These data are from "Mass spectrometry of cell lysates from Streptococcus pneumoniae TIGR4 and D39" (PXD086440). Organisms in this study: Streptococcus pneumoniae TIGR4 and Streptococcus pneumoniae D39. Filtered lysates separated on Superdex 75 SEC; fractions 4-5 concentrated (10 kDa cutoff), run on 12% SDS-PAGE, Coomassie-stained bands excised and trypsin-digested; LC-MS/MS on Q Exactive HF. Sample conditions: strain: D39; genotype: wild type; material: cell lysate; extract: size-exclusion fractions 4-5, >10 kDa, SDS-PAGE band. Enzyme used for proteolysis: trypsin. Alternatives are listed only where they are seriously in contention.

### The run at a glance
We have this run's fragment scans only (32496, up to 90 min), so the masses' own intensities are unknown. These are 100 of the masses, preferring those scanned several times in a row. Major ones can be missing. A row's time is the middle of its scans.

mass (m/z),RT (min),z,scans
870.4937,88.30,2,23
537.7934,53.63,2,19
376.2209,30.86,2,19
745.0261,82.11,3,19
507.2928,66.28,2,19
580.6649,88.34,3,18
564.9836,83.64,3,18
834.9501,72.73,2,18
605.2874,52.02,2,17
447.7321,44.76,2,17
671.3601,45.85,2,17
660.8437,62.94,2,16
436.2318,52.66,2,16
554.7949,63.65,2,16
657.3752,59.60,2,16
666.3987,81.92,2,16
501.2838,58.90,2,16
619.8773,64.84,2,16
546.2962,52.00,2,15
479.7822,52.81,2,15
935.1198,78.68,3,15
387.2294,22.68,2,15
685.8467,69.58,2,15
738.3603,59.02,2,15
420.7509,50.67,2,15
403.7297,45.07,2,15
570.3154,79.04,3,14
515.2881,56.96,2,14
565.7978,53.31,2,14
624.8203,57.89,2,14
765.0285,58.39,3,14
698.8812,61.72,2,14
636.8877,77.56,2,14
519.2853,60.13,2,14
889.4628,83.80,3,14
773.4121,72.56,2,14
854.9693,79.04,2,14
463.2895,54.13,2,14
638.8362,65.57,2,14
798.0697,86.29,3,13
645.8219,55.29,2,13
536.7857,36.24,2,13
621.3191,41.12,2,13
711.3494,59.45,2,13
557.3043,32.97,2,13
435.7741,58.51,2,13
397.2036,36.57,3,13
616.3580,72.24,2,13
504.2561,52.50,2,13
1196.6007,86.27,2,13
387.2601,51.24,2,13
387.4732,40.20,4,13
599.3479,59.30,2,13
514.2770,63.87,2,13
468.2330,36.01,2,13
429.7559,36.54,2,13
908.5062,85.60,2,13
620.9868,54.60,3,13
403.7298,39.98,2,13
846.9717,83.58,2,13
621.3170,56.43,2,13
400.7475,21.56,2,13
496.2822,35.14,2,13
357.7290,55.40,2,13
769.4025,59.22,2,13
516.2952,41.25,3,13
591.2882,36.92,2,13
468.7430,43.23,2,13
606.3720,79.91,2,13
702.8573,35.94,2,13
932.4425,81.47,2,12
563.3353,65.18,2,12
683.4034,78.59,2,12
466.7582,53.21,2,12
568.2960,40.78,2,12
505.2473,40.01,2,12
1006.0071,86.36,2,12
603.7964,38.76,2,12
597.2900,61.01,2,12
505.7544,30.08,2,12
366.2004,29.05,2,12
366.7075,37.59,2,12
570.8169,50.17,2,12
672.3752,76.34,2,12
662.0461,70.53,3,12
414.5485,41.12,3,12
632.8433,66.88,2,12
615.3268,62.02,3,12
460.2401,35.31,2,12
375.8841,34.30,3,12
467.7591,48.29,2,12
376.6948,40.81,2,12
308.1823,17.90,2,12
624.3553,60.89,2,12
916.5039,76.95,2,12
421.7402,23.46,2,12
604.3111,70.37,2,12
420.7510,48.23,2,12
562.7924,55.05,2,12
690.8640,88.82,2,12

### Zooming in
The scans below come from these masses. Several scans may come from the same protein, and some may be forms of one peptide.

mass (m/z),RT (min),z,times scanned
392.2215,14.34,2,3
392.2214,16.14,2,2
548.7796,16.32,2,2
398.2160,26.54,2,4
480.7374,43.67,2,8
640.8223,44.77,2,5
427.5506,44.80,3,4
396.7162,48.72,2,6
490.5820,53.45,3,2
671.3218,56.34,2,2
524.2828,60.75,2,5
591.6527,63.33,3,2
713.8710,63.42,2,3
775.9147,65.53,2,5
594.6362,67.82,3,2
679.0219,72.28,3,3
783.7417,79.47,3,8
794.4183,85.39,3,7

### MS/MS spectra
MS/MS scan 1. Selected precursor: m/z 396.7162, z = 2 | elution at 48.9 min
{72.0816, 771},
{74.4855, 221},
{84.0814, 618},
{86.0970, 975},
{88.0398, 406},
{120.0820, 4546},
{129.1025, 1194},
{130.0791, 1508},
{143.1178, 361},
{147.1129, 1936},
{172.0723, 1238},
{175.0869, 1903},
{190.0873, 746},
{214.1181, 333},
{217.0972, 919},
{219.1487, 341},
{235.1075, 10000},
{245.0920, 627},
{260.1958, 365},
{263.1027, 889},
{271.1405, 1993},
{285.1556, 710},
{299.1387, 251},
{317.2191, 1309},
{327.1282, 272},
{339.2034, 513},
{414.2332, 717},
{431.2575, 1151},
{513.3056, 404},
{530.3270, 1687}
Annotated peaks: immonium V at 72.0816, immonium K-17 at 84.0814, immonium L/I at 86.0970, a(1) at 88.0398, immonium F at 120.0820, y(1)-18 at 129.1025, y(1) at 147.1129, internal NG at 172.0723, internal VN at 214.1181, a(2) at 235.1075, b(2)-18 at 245.0920, y(2) at 260.1958, b(2) at 263.1027, internal VNG at 271.1405, internal NGL at 285.1556, y(3) at 317.2191, y(6)^2 at 339.2034, y(4)-17 at 414.2332, y(4) at 431.2575, y(5)-17 at 513.3056, y(5) at 530.3270
Proposed sequence: DFVNGLK, 99%

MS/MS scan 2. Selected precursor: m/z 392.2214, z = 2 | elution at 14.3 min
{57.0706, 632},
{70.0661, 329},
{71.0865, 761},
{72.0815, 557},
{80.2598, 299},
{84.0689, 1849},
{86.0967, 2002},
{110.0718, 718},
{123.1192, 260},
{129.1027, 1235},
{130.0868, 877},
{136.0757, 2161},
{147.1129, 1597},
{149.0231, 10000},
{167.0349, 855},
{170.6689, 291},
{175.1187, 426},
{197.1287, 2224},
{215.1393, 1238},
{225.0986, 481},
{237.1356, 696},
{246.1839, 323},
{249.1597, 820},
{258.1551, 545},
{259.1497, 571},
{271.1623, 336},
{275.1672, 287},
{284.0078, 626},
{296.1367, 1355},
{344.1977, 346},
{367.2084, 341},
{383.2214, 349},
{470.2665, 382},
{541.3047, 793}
Annotated peaks: immonium V at 72.0815, immonium L/I at 86.0967, immonium H at 110.0718, y(1)-18 at 129.1027, y(1)-17 at 130.0868, y(1) at 147.1129, a(2) at 215.1393, y(2) at 246.1839, y(5)^2 at 271.1623, internal ASH at 296.1367, precursor-18^2 at 383.2214, y(4) at 470.2665, y(5) at 541.3047
Proposed sequence: ELASHVK, 70%

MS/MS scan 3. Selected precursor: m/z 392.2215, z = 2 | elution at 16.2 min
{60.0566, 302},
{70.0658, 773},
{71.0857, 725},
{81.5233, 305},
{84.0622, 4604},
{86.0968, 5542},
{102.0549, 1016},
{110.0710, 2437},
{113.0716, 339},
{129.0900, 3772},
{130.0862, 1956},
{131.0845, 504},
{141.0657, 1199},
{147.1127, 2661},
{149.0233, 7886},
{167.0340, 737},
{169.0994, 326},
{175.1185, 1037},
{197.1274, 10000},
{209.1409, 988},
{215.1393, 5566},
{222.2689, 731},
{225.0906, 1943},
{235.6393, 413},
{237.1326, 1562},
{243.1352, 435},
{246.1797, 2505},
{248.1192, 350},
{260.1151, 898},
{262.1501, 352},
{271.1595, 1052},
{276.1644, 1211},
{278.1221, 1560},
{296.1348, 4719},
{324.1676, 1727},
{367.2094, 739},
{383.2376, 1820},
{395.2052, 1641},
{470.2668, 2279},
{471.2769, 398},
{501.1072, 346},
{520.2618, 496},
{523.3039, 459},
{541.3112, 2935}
Annotated peaks: immonium L/I at 86.0968, a(1) at 102.0549, immonium H at 110.0710, y(1)-17 at 130.0862, y(1) at 147.1127, a(2) at 215.1393, y(4)^2 at 235.6393, b(2) at 243.1352, y(2) at 246.1797, y(5)-18^2 at 262.1501, y(5)^2 at 271.1595, internal ASH-18 at 278.1221, internal ASH at 296.1348, internal SHV at 324.1676, y(3) at 383.2376, internal ASHV at 395.2052, y(4) at 470.2668, b(5)-18 at 520.2618, y(5)-18 at 523.3039, y(5) at 541.3112
Proposed sequence: ELASHVK, 80%

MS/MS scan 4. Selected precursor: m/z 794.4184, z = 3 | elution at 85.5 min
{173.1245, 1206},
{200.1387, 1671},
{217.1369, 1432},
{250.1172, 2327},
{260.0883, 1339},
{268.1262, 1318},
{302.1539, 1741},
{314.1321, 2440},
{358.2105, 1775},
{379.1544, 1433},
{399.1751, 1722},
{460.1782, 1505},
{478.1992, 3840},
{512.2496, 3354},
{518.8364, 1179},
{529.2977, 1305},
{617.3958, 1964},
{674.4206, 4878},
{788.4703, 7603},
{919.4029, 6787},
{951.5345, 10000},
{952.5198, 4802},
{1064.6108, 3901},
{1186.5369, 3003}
Annotated peaks: internal AK at 200.1387, b(3) at 260.0883, internal PTD at 314.1321, internal PFL at 358.2105, b(5)-18 at 460.1782, b(5) at 478.1992, y(5) at 617.3958, y(6) at 674.4206, y(7) at 788.4703, b(9) at 919.4029, y(8) at 951.5345, y(17)^2 at 952.5198, y(9) at 1064.6108, b(12)-18 at 1186.5369
Proposed sequence: GSDFAKPTDPTSLLYNGPFLLK, 90%

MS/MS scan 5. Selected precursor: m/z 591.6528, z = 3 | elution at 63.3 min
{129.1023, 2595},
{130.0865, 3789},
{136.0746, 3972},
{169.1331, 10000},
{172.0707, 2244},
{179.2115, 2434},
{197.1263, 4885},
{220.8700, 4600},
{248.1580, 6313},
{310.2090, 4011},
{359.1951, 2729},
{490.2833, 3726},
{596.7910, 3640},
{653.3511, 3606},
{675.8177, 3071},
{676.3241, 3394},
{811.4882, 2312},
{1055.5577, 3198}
Annotated peaks: y(1)-18 at 129.1023, y(1)-17 at 130.0865, immonium Y at 136.0746, internal PV-28 at 169.1331, internal PV at 197.1263, y(2) at 248.1580, b(3) at 310.2090, y(4) at 490.2833, y(10)^2 at 596.7910, y(5) at 653.3511, y(12)^2 at 675.8177, y(12)^2 13C at 676.3241
Proposed sequence: IPVLSAHSESVYIETK, 90%

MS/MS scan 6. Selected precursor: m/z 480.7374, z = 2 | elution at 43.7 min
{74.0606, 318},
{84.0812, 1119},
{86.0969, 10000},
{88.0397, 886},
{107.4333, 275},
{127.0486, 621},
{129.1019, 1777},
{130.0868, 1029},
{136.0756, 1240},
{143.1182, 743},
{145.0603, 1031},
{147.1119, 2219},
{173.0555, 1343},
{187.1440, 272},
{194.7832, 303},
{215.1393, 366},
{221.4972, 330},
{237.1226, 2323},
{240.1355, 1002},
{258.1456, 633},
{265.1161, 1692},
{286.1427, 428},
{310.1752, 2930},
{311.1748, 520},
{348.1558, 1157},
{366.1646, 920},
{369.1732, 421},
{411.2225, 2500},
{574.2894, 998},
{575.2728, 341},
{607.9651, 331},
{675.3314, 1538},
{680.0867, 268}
Annotated peaks: immonium T at 74.0606, immonium K-17 at 84.0812, immonium L/I at 86.0969, a(1) at 88.0397, y(1)-18 at 129.1019, y(1)-17 at 130.0868, immonium Y at 136.0756, a(2) at 145.0603, y(1) at 147.1119, b(2) at 173.0555, internal LT-28 at 187.1440, internal LT at 215.1393, internal TY-28 at 237.1226, a(3) at 258.1456, internal TY at 265.1161, b(3) at 286.1427, y(2) at 310.1752, internal TYT-18 at 348.1558, internal TYT at 366.1646, b(4)-18 at 369.1732, y(3) at 411.2225, y(4) at 574.2894, y(5) at 675.3314
Proposed sequence: DGLTYTYK, 99%

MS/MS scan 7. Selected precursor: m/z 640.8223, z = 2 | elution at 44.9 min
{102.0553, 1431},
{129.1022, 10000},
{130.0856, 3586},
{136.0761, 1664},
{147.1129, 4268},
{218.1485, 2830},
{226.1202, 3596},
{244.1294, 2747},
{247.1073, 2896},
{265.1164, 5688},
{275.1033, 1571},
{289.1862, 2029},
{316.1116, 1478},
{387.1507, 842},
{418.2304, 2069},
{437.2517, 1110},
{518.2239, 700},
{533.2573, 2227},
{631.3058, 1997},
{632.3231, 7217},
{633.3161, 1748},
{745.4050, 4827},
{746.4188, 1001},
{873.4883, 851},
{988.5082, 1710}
Annotated peaks: a(1) at 102.0553, y(1)-18 at 129.1022, y(1)-17 at 130.0856, immonium Y at 136.0761, y(1) at 147.1129, y(2) at 218.1485, internal DK at 244.1294, a(2) at 265.1164, b(2)-18 at 275.1033, y(3) at 289.1862, internal DEA at 316.1116, internal DEAA at 387.1507, y(4) at 418.2304, y(8)^2 at 437.2517, b(4)-18 at 518.2239, y(5) at 533.2573, b(5)-18 at 631.3058, y(6) at 632.3231, y(7) at 745.4050, y(8) at 873.4883
Proposed sequence: EYDKLVDEAAK, 99%

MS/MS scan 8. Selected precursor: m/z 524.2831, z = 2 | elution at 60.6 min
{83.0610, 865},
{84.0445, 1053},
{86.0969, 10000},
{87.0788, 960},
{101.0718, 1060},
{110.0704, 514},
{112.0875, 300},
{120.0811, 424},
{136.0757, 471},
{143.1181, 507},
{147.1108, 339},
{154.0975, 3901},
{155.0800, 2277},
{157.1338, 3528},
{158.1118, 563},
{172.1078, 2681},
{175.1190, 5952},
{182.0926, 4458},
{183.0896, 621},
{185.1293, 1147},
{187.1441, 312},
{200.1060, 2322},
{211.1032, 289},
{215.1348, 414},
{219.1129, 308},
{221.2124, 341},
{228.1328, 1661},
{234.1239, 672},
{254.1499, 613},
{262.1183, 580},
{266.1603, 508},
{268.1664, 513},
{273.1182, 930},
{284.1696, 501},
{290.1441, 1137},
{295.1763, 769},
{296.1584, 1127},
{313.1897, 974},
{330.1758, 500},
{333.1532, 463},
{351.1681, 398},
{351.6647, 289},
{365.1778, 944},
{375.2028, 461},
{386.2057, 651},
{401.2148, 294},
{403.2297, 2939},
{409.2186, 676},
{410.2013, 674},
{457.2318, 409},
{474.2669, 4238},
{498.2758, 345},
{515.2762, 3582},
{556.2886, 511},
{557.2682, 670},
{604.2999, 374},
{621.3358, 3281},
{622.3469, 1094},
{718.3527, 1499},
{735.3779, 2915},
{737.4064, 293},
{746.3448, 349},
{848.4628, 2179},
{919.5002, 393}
Annotated peaks: immonium Q-17 at 84.0445, immonium L/I at 86.0969, a(1) at 101.0718, immonium R-17 at 112.0875, immonium F at 120.0811, internal AL-28 at 157.1338, a(2) at 172.1078, y(1) at 175.1190, b(2)-18 at 182.0926, internal AL at 185.1293, b(2) at 200.1060, internal FA at 219.1129, internal LN at 228.1328, internal NF-28 at 234.1239, internal NF at 262.1183, y(2)-17 at 273.1182, y(2) at 290.1441, b(3)-18 at 295.1763, b(3)-17 at 296.1584, b(3) at 313.1897, internal NFA at 333.1532, internal LNF at 375.2028, y(3)-17 at 386.2057, y(3) at 403.2297, b(4)-18 at 409.2186, b(4)-17 at 410.2013, y(4) at 474.2669, precursor-18^2 at 515.2762, b(5)-18 at 556.2886, b(5)-17 at 557.2682, y(5) at 621.3358, y(6)-17 at 718.3527, y(6) at 735.3779, y(7) at 848.4628, y(8) at 919.5002
Proposed sequence: QALNFALDR, 99%

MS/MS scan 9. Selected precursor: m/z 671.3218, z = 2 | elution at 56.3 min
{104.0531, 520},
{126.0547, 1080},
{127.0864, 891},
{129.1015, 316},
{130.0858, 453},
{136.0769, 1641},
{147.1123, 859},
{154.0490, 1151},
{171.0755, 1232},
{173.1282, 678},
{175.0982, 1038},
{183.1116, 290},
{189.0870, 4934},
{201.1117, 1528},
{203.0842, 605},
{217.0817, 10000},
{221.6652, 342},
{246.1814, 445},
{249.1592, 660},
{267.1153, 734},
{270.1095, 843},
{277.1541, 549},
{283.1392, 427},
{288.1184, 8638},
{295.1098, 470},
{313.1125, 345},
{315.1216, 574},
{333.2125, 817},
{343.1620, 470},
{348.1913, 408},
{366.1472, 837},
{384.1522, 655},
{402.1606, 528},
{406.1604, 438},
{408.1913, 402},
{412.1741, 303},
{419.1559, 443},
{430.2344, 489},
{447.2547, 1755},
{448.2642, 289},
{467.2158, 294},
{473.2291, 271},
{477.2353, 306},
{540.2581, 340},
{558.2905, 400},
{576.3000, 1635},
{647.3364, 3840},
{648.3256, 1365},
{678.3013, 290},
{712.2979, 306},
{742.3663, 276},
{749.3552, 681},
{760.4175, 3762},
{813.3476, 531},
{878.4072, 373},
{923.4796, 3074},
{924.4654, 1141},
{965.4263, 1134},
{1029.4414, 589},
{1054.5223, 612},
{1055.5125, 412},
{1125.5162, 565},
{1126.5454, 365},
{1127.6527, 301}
Annotated peaks: immonium M at 104.0531, y(1)-18 at 129.1015, y(1)-17 at 130.0858, immonium Y at 136.0769, y(1) at 147.1123, a(2) at 189.0870, internal AM at 203.0842, b(2) at 217.0817, y(2) at 246.1814, internal YL-28 at 249.1592, internal MY-28 at 267.1153, b(3)-18 at 270.1095, internal YL at 277.1541, b(3) at 288.1184, internal MY at 295.1098, y(3) at 333.2125, internal YLA at 348.1913, internal AMY at 366.1472, internal AENS at 402.1606, internal MYL at 408.1913, b(4) at 419.1559, y(4) at 447.2547, internal YLAE at 477.2353, y(5)-18 at 558.2905, y(5) at 576.3000, y(6) at 647.3364, y(7) at 760.4175, y(8) at 923.4796, y(9) at 1054.5223
Proposed sequence: SEAMYLAENSVK, 99%

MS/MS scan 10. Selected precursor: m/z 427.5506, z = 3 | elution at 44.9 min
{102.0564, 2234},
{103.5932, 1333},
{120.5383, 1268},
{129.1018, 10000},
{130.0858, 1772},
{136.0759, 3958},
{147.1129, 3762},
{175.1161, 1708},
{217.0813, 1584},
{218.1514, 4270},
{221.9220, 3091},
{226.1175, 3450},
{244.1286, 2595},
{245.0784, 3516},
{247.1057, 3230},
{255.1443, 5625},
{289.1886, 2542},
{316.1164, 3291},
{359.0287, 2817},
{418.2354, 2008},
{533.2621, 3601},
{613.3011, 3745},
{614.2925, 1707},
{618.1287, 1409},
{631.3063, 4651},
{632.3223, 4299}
Same neutral mass as scan 7, in a different charge state and at about the same time. Shared peaks include scan 7's y(1), y(2), y(3), y(4), y(5) and y(6).
Annotated peaks: a(1) at 102.0564, y(1)-18 at 129.1018, y(1)-17 at 130.0858, immonium Y at 136.0759, y(1) at 147.1129, y(2) at 218.1514, y(3) at 289.1886, internal DEA at 316.1164, y(4) at 418.2354, y(5) at 533.2621, b(5)-18 at 631.3063, y(6) at 632.3223
Proposed sequence: EYDKLVDEAAK, 99%

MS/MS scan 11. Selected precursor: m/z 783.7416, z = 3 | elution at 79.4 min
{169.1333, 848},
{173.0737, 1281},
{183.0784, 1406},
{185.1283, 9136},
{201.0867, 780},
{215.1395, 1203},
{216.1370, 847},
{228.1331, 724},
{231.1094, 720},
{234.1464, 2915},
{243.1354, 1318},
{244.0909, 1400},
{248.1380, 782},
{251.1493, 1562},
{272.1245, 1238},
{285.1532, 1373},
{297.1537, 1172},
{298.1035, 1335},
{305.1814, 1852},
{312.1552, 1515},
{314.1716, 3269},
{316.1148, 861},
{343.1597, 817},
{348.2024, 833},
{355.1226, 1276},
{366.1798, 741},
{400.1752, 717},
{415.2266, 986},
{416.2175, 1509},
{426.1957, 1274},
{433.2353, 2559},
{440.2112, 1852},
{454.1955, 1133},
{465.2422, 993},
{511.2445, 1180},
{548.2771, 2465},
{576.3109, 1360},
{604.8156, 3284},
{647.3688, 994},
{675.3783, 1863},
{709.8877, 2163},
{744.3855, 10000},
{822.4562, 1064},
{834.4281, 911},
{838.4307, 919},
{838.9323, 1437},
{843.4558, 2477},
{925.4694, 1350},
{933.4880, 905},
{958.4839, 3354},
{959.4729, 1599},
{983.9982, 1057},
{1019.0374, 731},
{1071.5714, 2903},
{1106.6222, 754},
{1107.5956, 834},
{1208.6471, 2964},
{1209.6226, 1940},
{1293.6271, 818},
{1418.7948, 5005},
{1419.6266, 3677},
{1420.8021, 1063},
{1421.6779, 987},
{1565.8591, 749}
Annotated peaks: internal EA-18 at 183.0784, b(2) at 185.1283, internal EA at 201.0867, internal LE-28 at 215.1395, y(2)-18 at 216.1370, internal VQ at 228.1331, y(2) at 234.1464, internal LE at 243.1354, internal DQ at 244.0909, internal IH at 251.1493, internal DGV at 272.1245, internal EAD-18 at 298.1035, y(3) at 305.1814, internal DVP at 312.1552, b(3) at 314.1716, internal EAD at 316.1148, internal VDQ at 343.1597, internal PIH at 348.2024, internal HLD at 366.1798, y(4)-18 at 415.2266, y(4)-17 at 416.2175, y(4) at 433.2353, internal PVDQ at 440.2112, y(5) at 548.2771, internal PIHLD at 576.3109, y(11)^2 at 604.8156, internal PIHLDV at 675.3783, y(13)^2 at 709.8877, y(7) at 744.3855, y(15)-18^2 at 838.4307, y(15)-17^2 at 838.9323, y(8) at 843.4558, y(9) at 958.4839, y(10) at 1071.5714, y(11) at 1208.6471, y(14) at 1565.8591
Proposed sequence: ALEADGVQFPIHLDVPVDQASK, 99%

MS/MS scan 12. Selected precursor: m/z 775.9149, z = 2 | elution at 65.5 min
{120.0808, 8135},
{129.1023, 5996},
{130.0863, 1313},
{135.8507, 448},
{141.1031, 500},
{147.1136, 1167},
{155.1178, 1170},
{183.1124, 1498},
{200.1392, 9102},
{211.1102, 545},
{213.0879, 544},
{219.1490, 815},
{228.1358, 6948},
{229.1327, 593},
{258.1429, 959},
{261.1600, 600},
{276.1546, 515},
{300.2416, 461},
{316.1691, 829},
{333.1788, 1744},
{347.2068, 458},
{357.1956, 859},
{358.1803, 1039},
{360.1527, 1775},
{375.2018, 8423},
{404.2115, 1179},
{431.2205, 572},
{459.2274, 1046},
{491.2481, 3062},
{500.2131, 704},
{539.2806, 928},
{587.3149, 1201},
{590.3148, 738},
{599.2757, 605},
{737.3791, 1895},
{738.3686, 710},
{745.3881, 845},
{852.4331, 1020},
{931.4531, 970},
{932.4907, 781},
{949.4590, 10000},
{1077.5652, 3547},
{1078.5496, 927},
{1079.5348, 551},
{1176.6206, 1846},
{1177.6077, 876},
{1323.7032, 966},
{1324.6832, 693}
Annotated peaks: immonium F at 120.0808, y(1)-18 at 129.1023, y(1)-17 at 130.0863, y(1) at 147.1136, a(2) at 200.1392, b(2)-17 at 211.1102, internal PD at 213.0879, b(2) at 228.1358, y(2)-18 at 258.1429, internal LF at 261.1600, y(2) at 276.1546, y(3) at 333.1788, a(3) at 347.2068, b(3)-18 at 357.1956, b(3)-17 at 358.1803, internal PDF at 360.1527, b(3) at 375.2018, y(4) at 404.2115, y(5) at 491.2481, y(10)^2 at 539.2806, y(6) at 590.3148, y(7) at 737.3791, y(9)-18 at 931.4531, y(9) at 949.4590, y(10) at 1077.5652, y(11) at 1176.6206, y(12) at 1323.7032
Proposed sequence: NLFVKPDFVSAGEK, 99%

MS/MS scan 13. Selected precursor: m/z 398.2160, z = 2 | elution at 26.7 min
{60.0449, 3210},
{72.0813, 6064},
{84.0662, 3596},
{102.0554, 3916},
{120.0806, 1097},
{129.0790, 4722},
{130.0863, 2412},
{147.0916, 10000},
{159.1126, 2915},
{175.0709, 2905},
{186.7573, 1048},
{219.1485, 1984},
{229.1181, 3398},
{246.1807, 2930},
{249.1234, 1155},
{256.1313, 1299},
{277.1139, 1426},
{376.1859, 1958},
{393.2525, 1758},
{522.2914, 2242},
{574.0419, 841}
Annotated peaks: a(1) at 60.0449, immonium V at 72.0813, immonium E at 102.0554, immonium F at 120.0806, y(1)-17 at 130.0863, b(2) at 175.0709, y(2) at 246.1807, b(3)-18 at 256.1313, internal VEF at 376.1859, y(3) at 393.2525, y(4) at 522.2914
Proposed sequence: SSVEFVK, 98%

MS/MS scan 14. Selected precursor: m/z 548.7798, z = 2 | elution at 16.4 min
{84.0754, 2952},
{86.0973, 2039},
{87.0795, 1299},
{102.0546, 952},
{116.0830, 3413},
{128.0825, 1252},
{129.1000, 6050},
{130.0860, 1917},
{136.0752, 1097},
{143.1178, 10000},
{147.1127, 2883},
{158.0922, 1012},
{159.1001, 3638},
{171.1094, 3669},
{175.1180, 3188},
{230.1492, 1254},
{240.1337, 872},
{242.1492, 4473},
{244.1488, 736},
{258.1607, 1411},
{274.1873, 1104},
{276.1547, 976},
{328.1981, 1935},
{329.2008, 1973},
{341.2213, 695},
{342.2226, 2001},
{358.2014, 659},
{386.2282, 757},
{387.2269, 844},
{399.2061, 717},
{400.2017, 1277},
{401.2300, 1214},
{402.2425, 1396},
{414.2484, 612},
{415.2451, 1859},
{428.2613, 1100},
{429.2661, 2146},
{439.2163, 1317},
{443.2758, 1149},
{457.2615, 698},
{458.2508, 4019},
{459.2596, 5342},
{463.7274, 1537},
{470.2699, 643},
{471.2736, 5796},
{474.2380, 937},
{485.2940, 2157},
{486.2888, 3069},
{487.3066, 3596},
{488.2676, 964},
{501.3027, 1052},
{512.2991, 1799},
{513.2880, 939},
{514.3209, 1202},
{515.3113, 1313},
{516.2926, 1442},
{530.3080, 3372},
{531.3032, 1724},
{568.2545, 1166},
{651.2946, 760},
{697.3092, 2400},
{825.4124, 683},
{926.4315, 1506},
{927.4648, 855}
Annotated peaks: immonium E at 102.0546, y(1)-17 at 130.0860, immonium Y at 136.0752, a(2) at 143.1178, y(1) at 147.1127, b(2) at 171.1094, y(2) at 276.1547, y(3) at 439.2163, y(7)^2 at 463.7274, y(4) at 568.2545, y(5) at 697.3092, y(6) at 825.4124, y(7) at 926.4315
Proposed sequence: AVTKEEYEK, 99%

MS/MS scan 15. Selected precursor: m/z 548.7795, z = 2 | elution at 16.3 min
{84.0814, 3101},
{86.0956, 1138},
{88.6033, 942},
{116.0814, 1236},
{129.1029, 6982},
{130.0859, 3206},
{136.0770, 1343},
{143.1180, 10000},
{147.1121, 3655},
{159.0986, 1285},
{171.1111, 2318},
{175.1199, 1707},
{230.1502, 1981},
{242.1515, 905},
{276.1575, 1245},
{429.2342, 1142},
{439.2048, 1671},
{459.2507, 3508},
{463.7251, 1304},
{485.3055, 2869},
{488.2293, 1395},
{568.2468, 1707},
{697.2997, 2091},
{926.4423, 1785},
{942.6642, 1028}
The same precursor as scan 14 and at about the same time. Recurring here: that scan's b(2), y(1), y(2), y(5), y(7) and y(7)^2.
Annotated peaks: immonium K-17 at 84.0814, y(1)-18 at 129.1029, y(1)-17 at 130.0859, immonium Y at 136.0770, a(2) at 143.1180, y(1) at 147.1121, b(2) at 171.1111, internal TK at 230.1502, y(2) at 276.1575, y(7)^2 at 463.7251, internal TKEE at 488.2293, y(5) at 697.2997, y(7) at 926.4423
Proposed sequence: AVTKEEYEK, 98%

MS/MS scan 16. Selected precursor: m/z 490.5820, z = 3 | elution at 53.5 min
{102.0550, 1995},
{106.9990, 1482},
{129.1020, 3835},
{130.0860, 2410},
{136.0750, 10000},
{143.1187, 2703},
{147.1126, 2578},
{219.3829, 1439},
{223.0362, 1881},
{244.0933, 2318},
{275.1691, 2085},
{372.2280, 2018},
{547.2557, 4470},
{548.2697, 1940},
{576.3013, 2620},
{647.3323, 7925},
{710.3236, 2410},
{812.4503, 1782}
Relative to scan 9, the neutral mass is about 128.10 Da heavier. Shared peaks include that scan's y(1), y(5) and y(6). Shifted by that mass: scan 9's b(4) to 547.2557 (b(5) here).
Annotated peaks: immonium E at 102.0550, y(1)-18 at 129.1020, y(1)-17 at 130.0860, immonium Y at 136.0750, y(1) at 147.1126, internal EN at 244.0933, b(5) at 547.2557, y(5) at 576.3013, y(6) at 647.3323, b(6) at 710.3236
Proposed sequence: KSEAMYLAENSVK, 90%

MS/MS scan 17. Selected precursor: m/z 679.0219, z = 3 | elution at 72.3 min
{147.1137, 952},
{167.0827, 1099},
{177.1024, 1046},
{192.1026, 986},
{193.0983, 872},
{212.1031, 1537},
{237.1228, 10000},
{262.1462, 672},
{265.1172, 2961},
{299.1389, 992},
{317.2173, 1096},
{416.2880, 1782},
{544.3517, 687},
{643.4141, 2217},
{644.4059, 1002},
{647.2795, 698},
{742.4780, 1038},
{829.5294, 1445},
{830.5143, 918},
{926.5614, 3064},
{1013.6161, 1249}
Annotated peaks: y(1) at 147.1137, internal NP at 212.1031, a(2) at 237.1228, b(2) at 265.1172, y(3) at 317.2173, y(4) at 416.2880, y(5) at 544.3517, y(6) at 643.4141, y(7) at 742.4780, y(8) at 829.5294, y(9) at 926.5614, y(10) at 1013.6161
Proposed sequence: TYLGFDNPNSPSVVQVGLK, 99%

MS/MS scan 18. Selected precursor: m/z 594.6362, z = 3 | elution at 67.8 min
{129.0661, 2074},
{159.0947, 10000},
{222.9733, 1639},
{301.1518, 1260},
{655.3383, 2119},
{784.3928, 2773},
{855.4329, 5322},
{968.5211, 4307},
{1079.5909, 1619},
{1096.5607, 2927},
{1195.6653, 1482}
Annotated peaks: b(2) at 129.0661, immonium W at 159.0947, internal NSV at 301.1518, y(6) at 784.3928, y(7) at 855.4329, y(8) at 968.5211, y(9) at 1096.5607, y(10) at 1195.6653
Proposed sequence: GAAWNSVQIAETLHER, 90%

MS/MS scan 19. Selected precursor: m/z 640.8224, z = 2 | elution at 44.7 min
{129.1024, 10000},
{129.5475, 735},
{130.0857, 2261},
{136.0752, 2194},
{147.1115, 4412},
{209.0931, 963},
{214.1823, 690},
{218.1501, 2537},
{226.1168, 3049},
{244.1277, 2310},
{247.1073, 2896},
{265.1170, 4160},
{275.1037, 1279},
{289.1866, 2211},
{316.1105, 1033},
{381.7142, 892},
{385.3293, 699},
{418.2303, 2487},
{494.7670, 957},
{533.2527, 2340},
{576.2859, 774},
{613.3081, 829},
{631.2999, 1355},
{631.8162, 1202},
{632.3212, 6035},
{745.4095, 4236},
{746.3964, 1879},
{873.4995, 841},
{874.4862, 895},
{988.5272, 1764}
Same precursor as scan 7 and at about the same time. Recurring here: that scan's y(1), y(2), y(3), y(4), y(5), y(6), y(7) and y(8).
Annotated peaks: y(1)-18 at 129.1024, y(1)-17 at 130.0857, immonium Y at 136.0752, y(1) at 147.1115, y(2) at 218.1501, internal DK at 244.1277, a(2) at 265.1170, b(2)-18 at 275.1037, y(3) at 289.1866, internal DEA at 316.1105, y(4) at 418.2303, y(9)^2 at 494.7670, y(5) at 533.2527, b(5)-18 at 631.2999, precursor-18^2 at 631.8162, y(6) at 632.3212, y(7) at 745.4095, y(8) at 873.4995, y(9) at 988.5272
Proposed sequence: EYDKLVDEAAK, 99%

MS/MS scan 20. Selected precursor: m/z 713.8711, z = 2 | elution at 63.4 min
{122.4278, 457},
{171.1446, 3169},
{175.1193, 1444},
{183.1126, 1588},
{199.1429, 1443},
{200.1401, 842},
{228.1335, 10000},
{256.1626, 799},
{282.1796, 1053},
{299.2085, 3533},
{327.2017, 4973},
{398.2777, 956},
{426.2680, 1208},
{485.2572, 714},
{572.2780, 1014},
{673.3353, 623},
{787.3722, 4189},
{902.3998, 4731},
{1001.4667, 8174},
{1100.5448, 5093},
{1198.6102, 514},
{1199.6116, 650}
Annotated peaks: y(1) at 175.1193, internal VV at 199.1429, a(3) at 200.1401, b(3) at 228.1335, a(4) at 299.2085, b(4) at 327.2017, a(5) at 398.2777, b(5) at 426.2680, y(3) at 485.2572, y(4) at 572.2780, y(5) at 673.3353, y(6) at 787.3722, y(7) at 902.3998, y(8) at 1001.4667, y(9) at 1100.5448, y(10) at 1199.6116
Proposed sequence: AGVVVVDNTSYFR, 99%

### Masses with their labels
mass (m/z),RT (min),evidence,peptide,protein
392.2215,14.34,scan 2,ELASHVK (uncertain),"amiA, if the peptide is right"
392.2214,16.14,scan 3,ELASHVK (uncertain),"amiA, if the peptide is right"
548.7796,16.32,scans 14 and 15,AVTKEEYEK,a variant or close relative of amiA
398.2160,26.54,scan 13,SSVEFVK,amiA
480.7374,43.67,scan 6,DGLTYTYK,amiA (or a close relative)
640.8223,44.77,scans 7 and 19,EYDKLVDEAAK,a variant or close relative of amiA
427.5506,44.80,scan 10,EYDKLVDEAAK,a variant or close relative of amiA
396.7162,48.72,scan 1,DFVNGLK,amiA
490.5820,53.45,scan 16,KSEAMYLAENSVK,amiA
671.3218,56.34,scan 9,SEAMYLAENSVK,amiA
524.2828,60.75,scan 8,QALNFALDR,amiA
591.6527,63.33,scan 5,IPVLSAHSESVYIETK,asd
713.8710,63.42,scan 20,AGVVVVDNTSYFR,asd
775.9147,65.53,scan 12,NLFVKPDFVSAGEK,amiA
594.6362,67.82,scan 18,GAAWNSVQIAETLHER,asd
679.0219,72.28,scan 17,TYLGFDNPNSPSVVQVGLK,amiA
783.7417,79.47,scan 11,ALEADGVQFPIHLDVPVDQASK,amiA
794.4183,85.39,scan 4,GSDFAKPTDPTSLLYNGPFLLK,amiA

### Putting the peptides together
- Scans 1, 4, 6, 7, 8, 9, 10, 11, 12, 13, 14, 15, 16, 17 and 19: 12 peptides of Oligopeptide-binding protein AmiA (amiA, P18791) or of its close relatives. Scans 2 and 3 may belong here too.
- Scans 5, 18 and 20: 3 peptides of Aspartate-semialdehyde dehydrogenase (asd, A0A0H2UPS5). These scans cover residues 87-99, 246-261 and 329-344 of its 358 residues.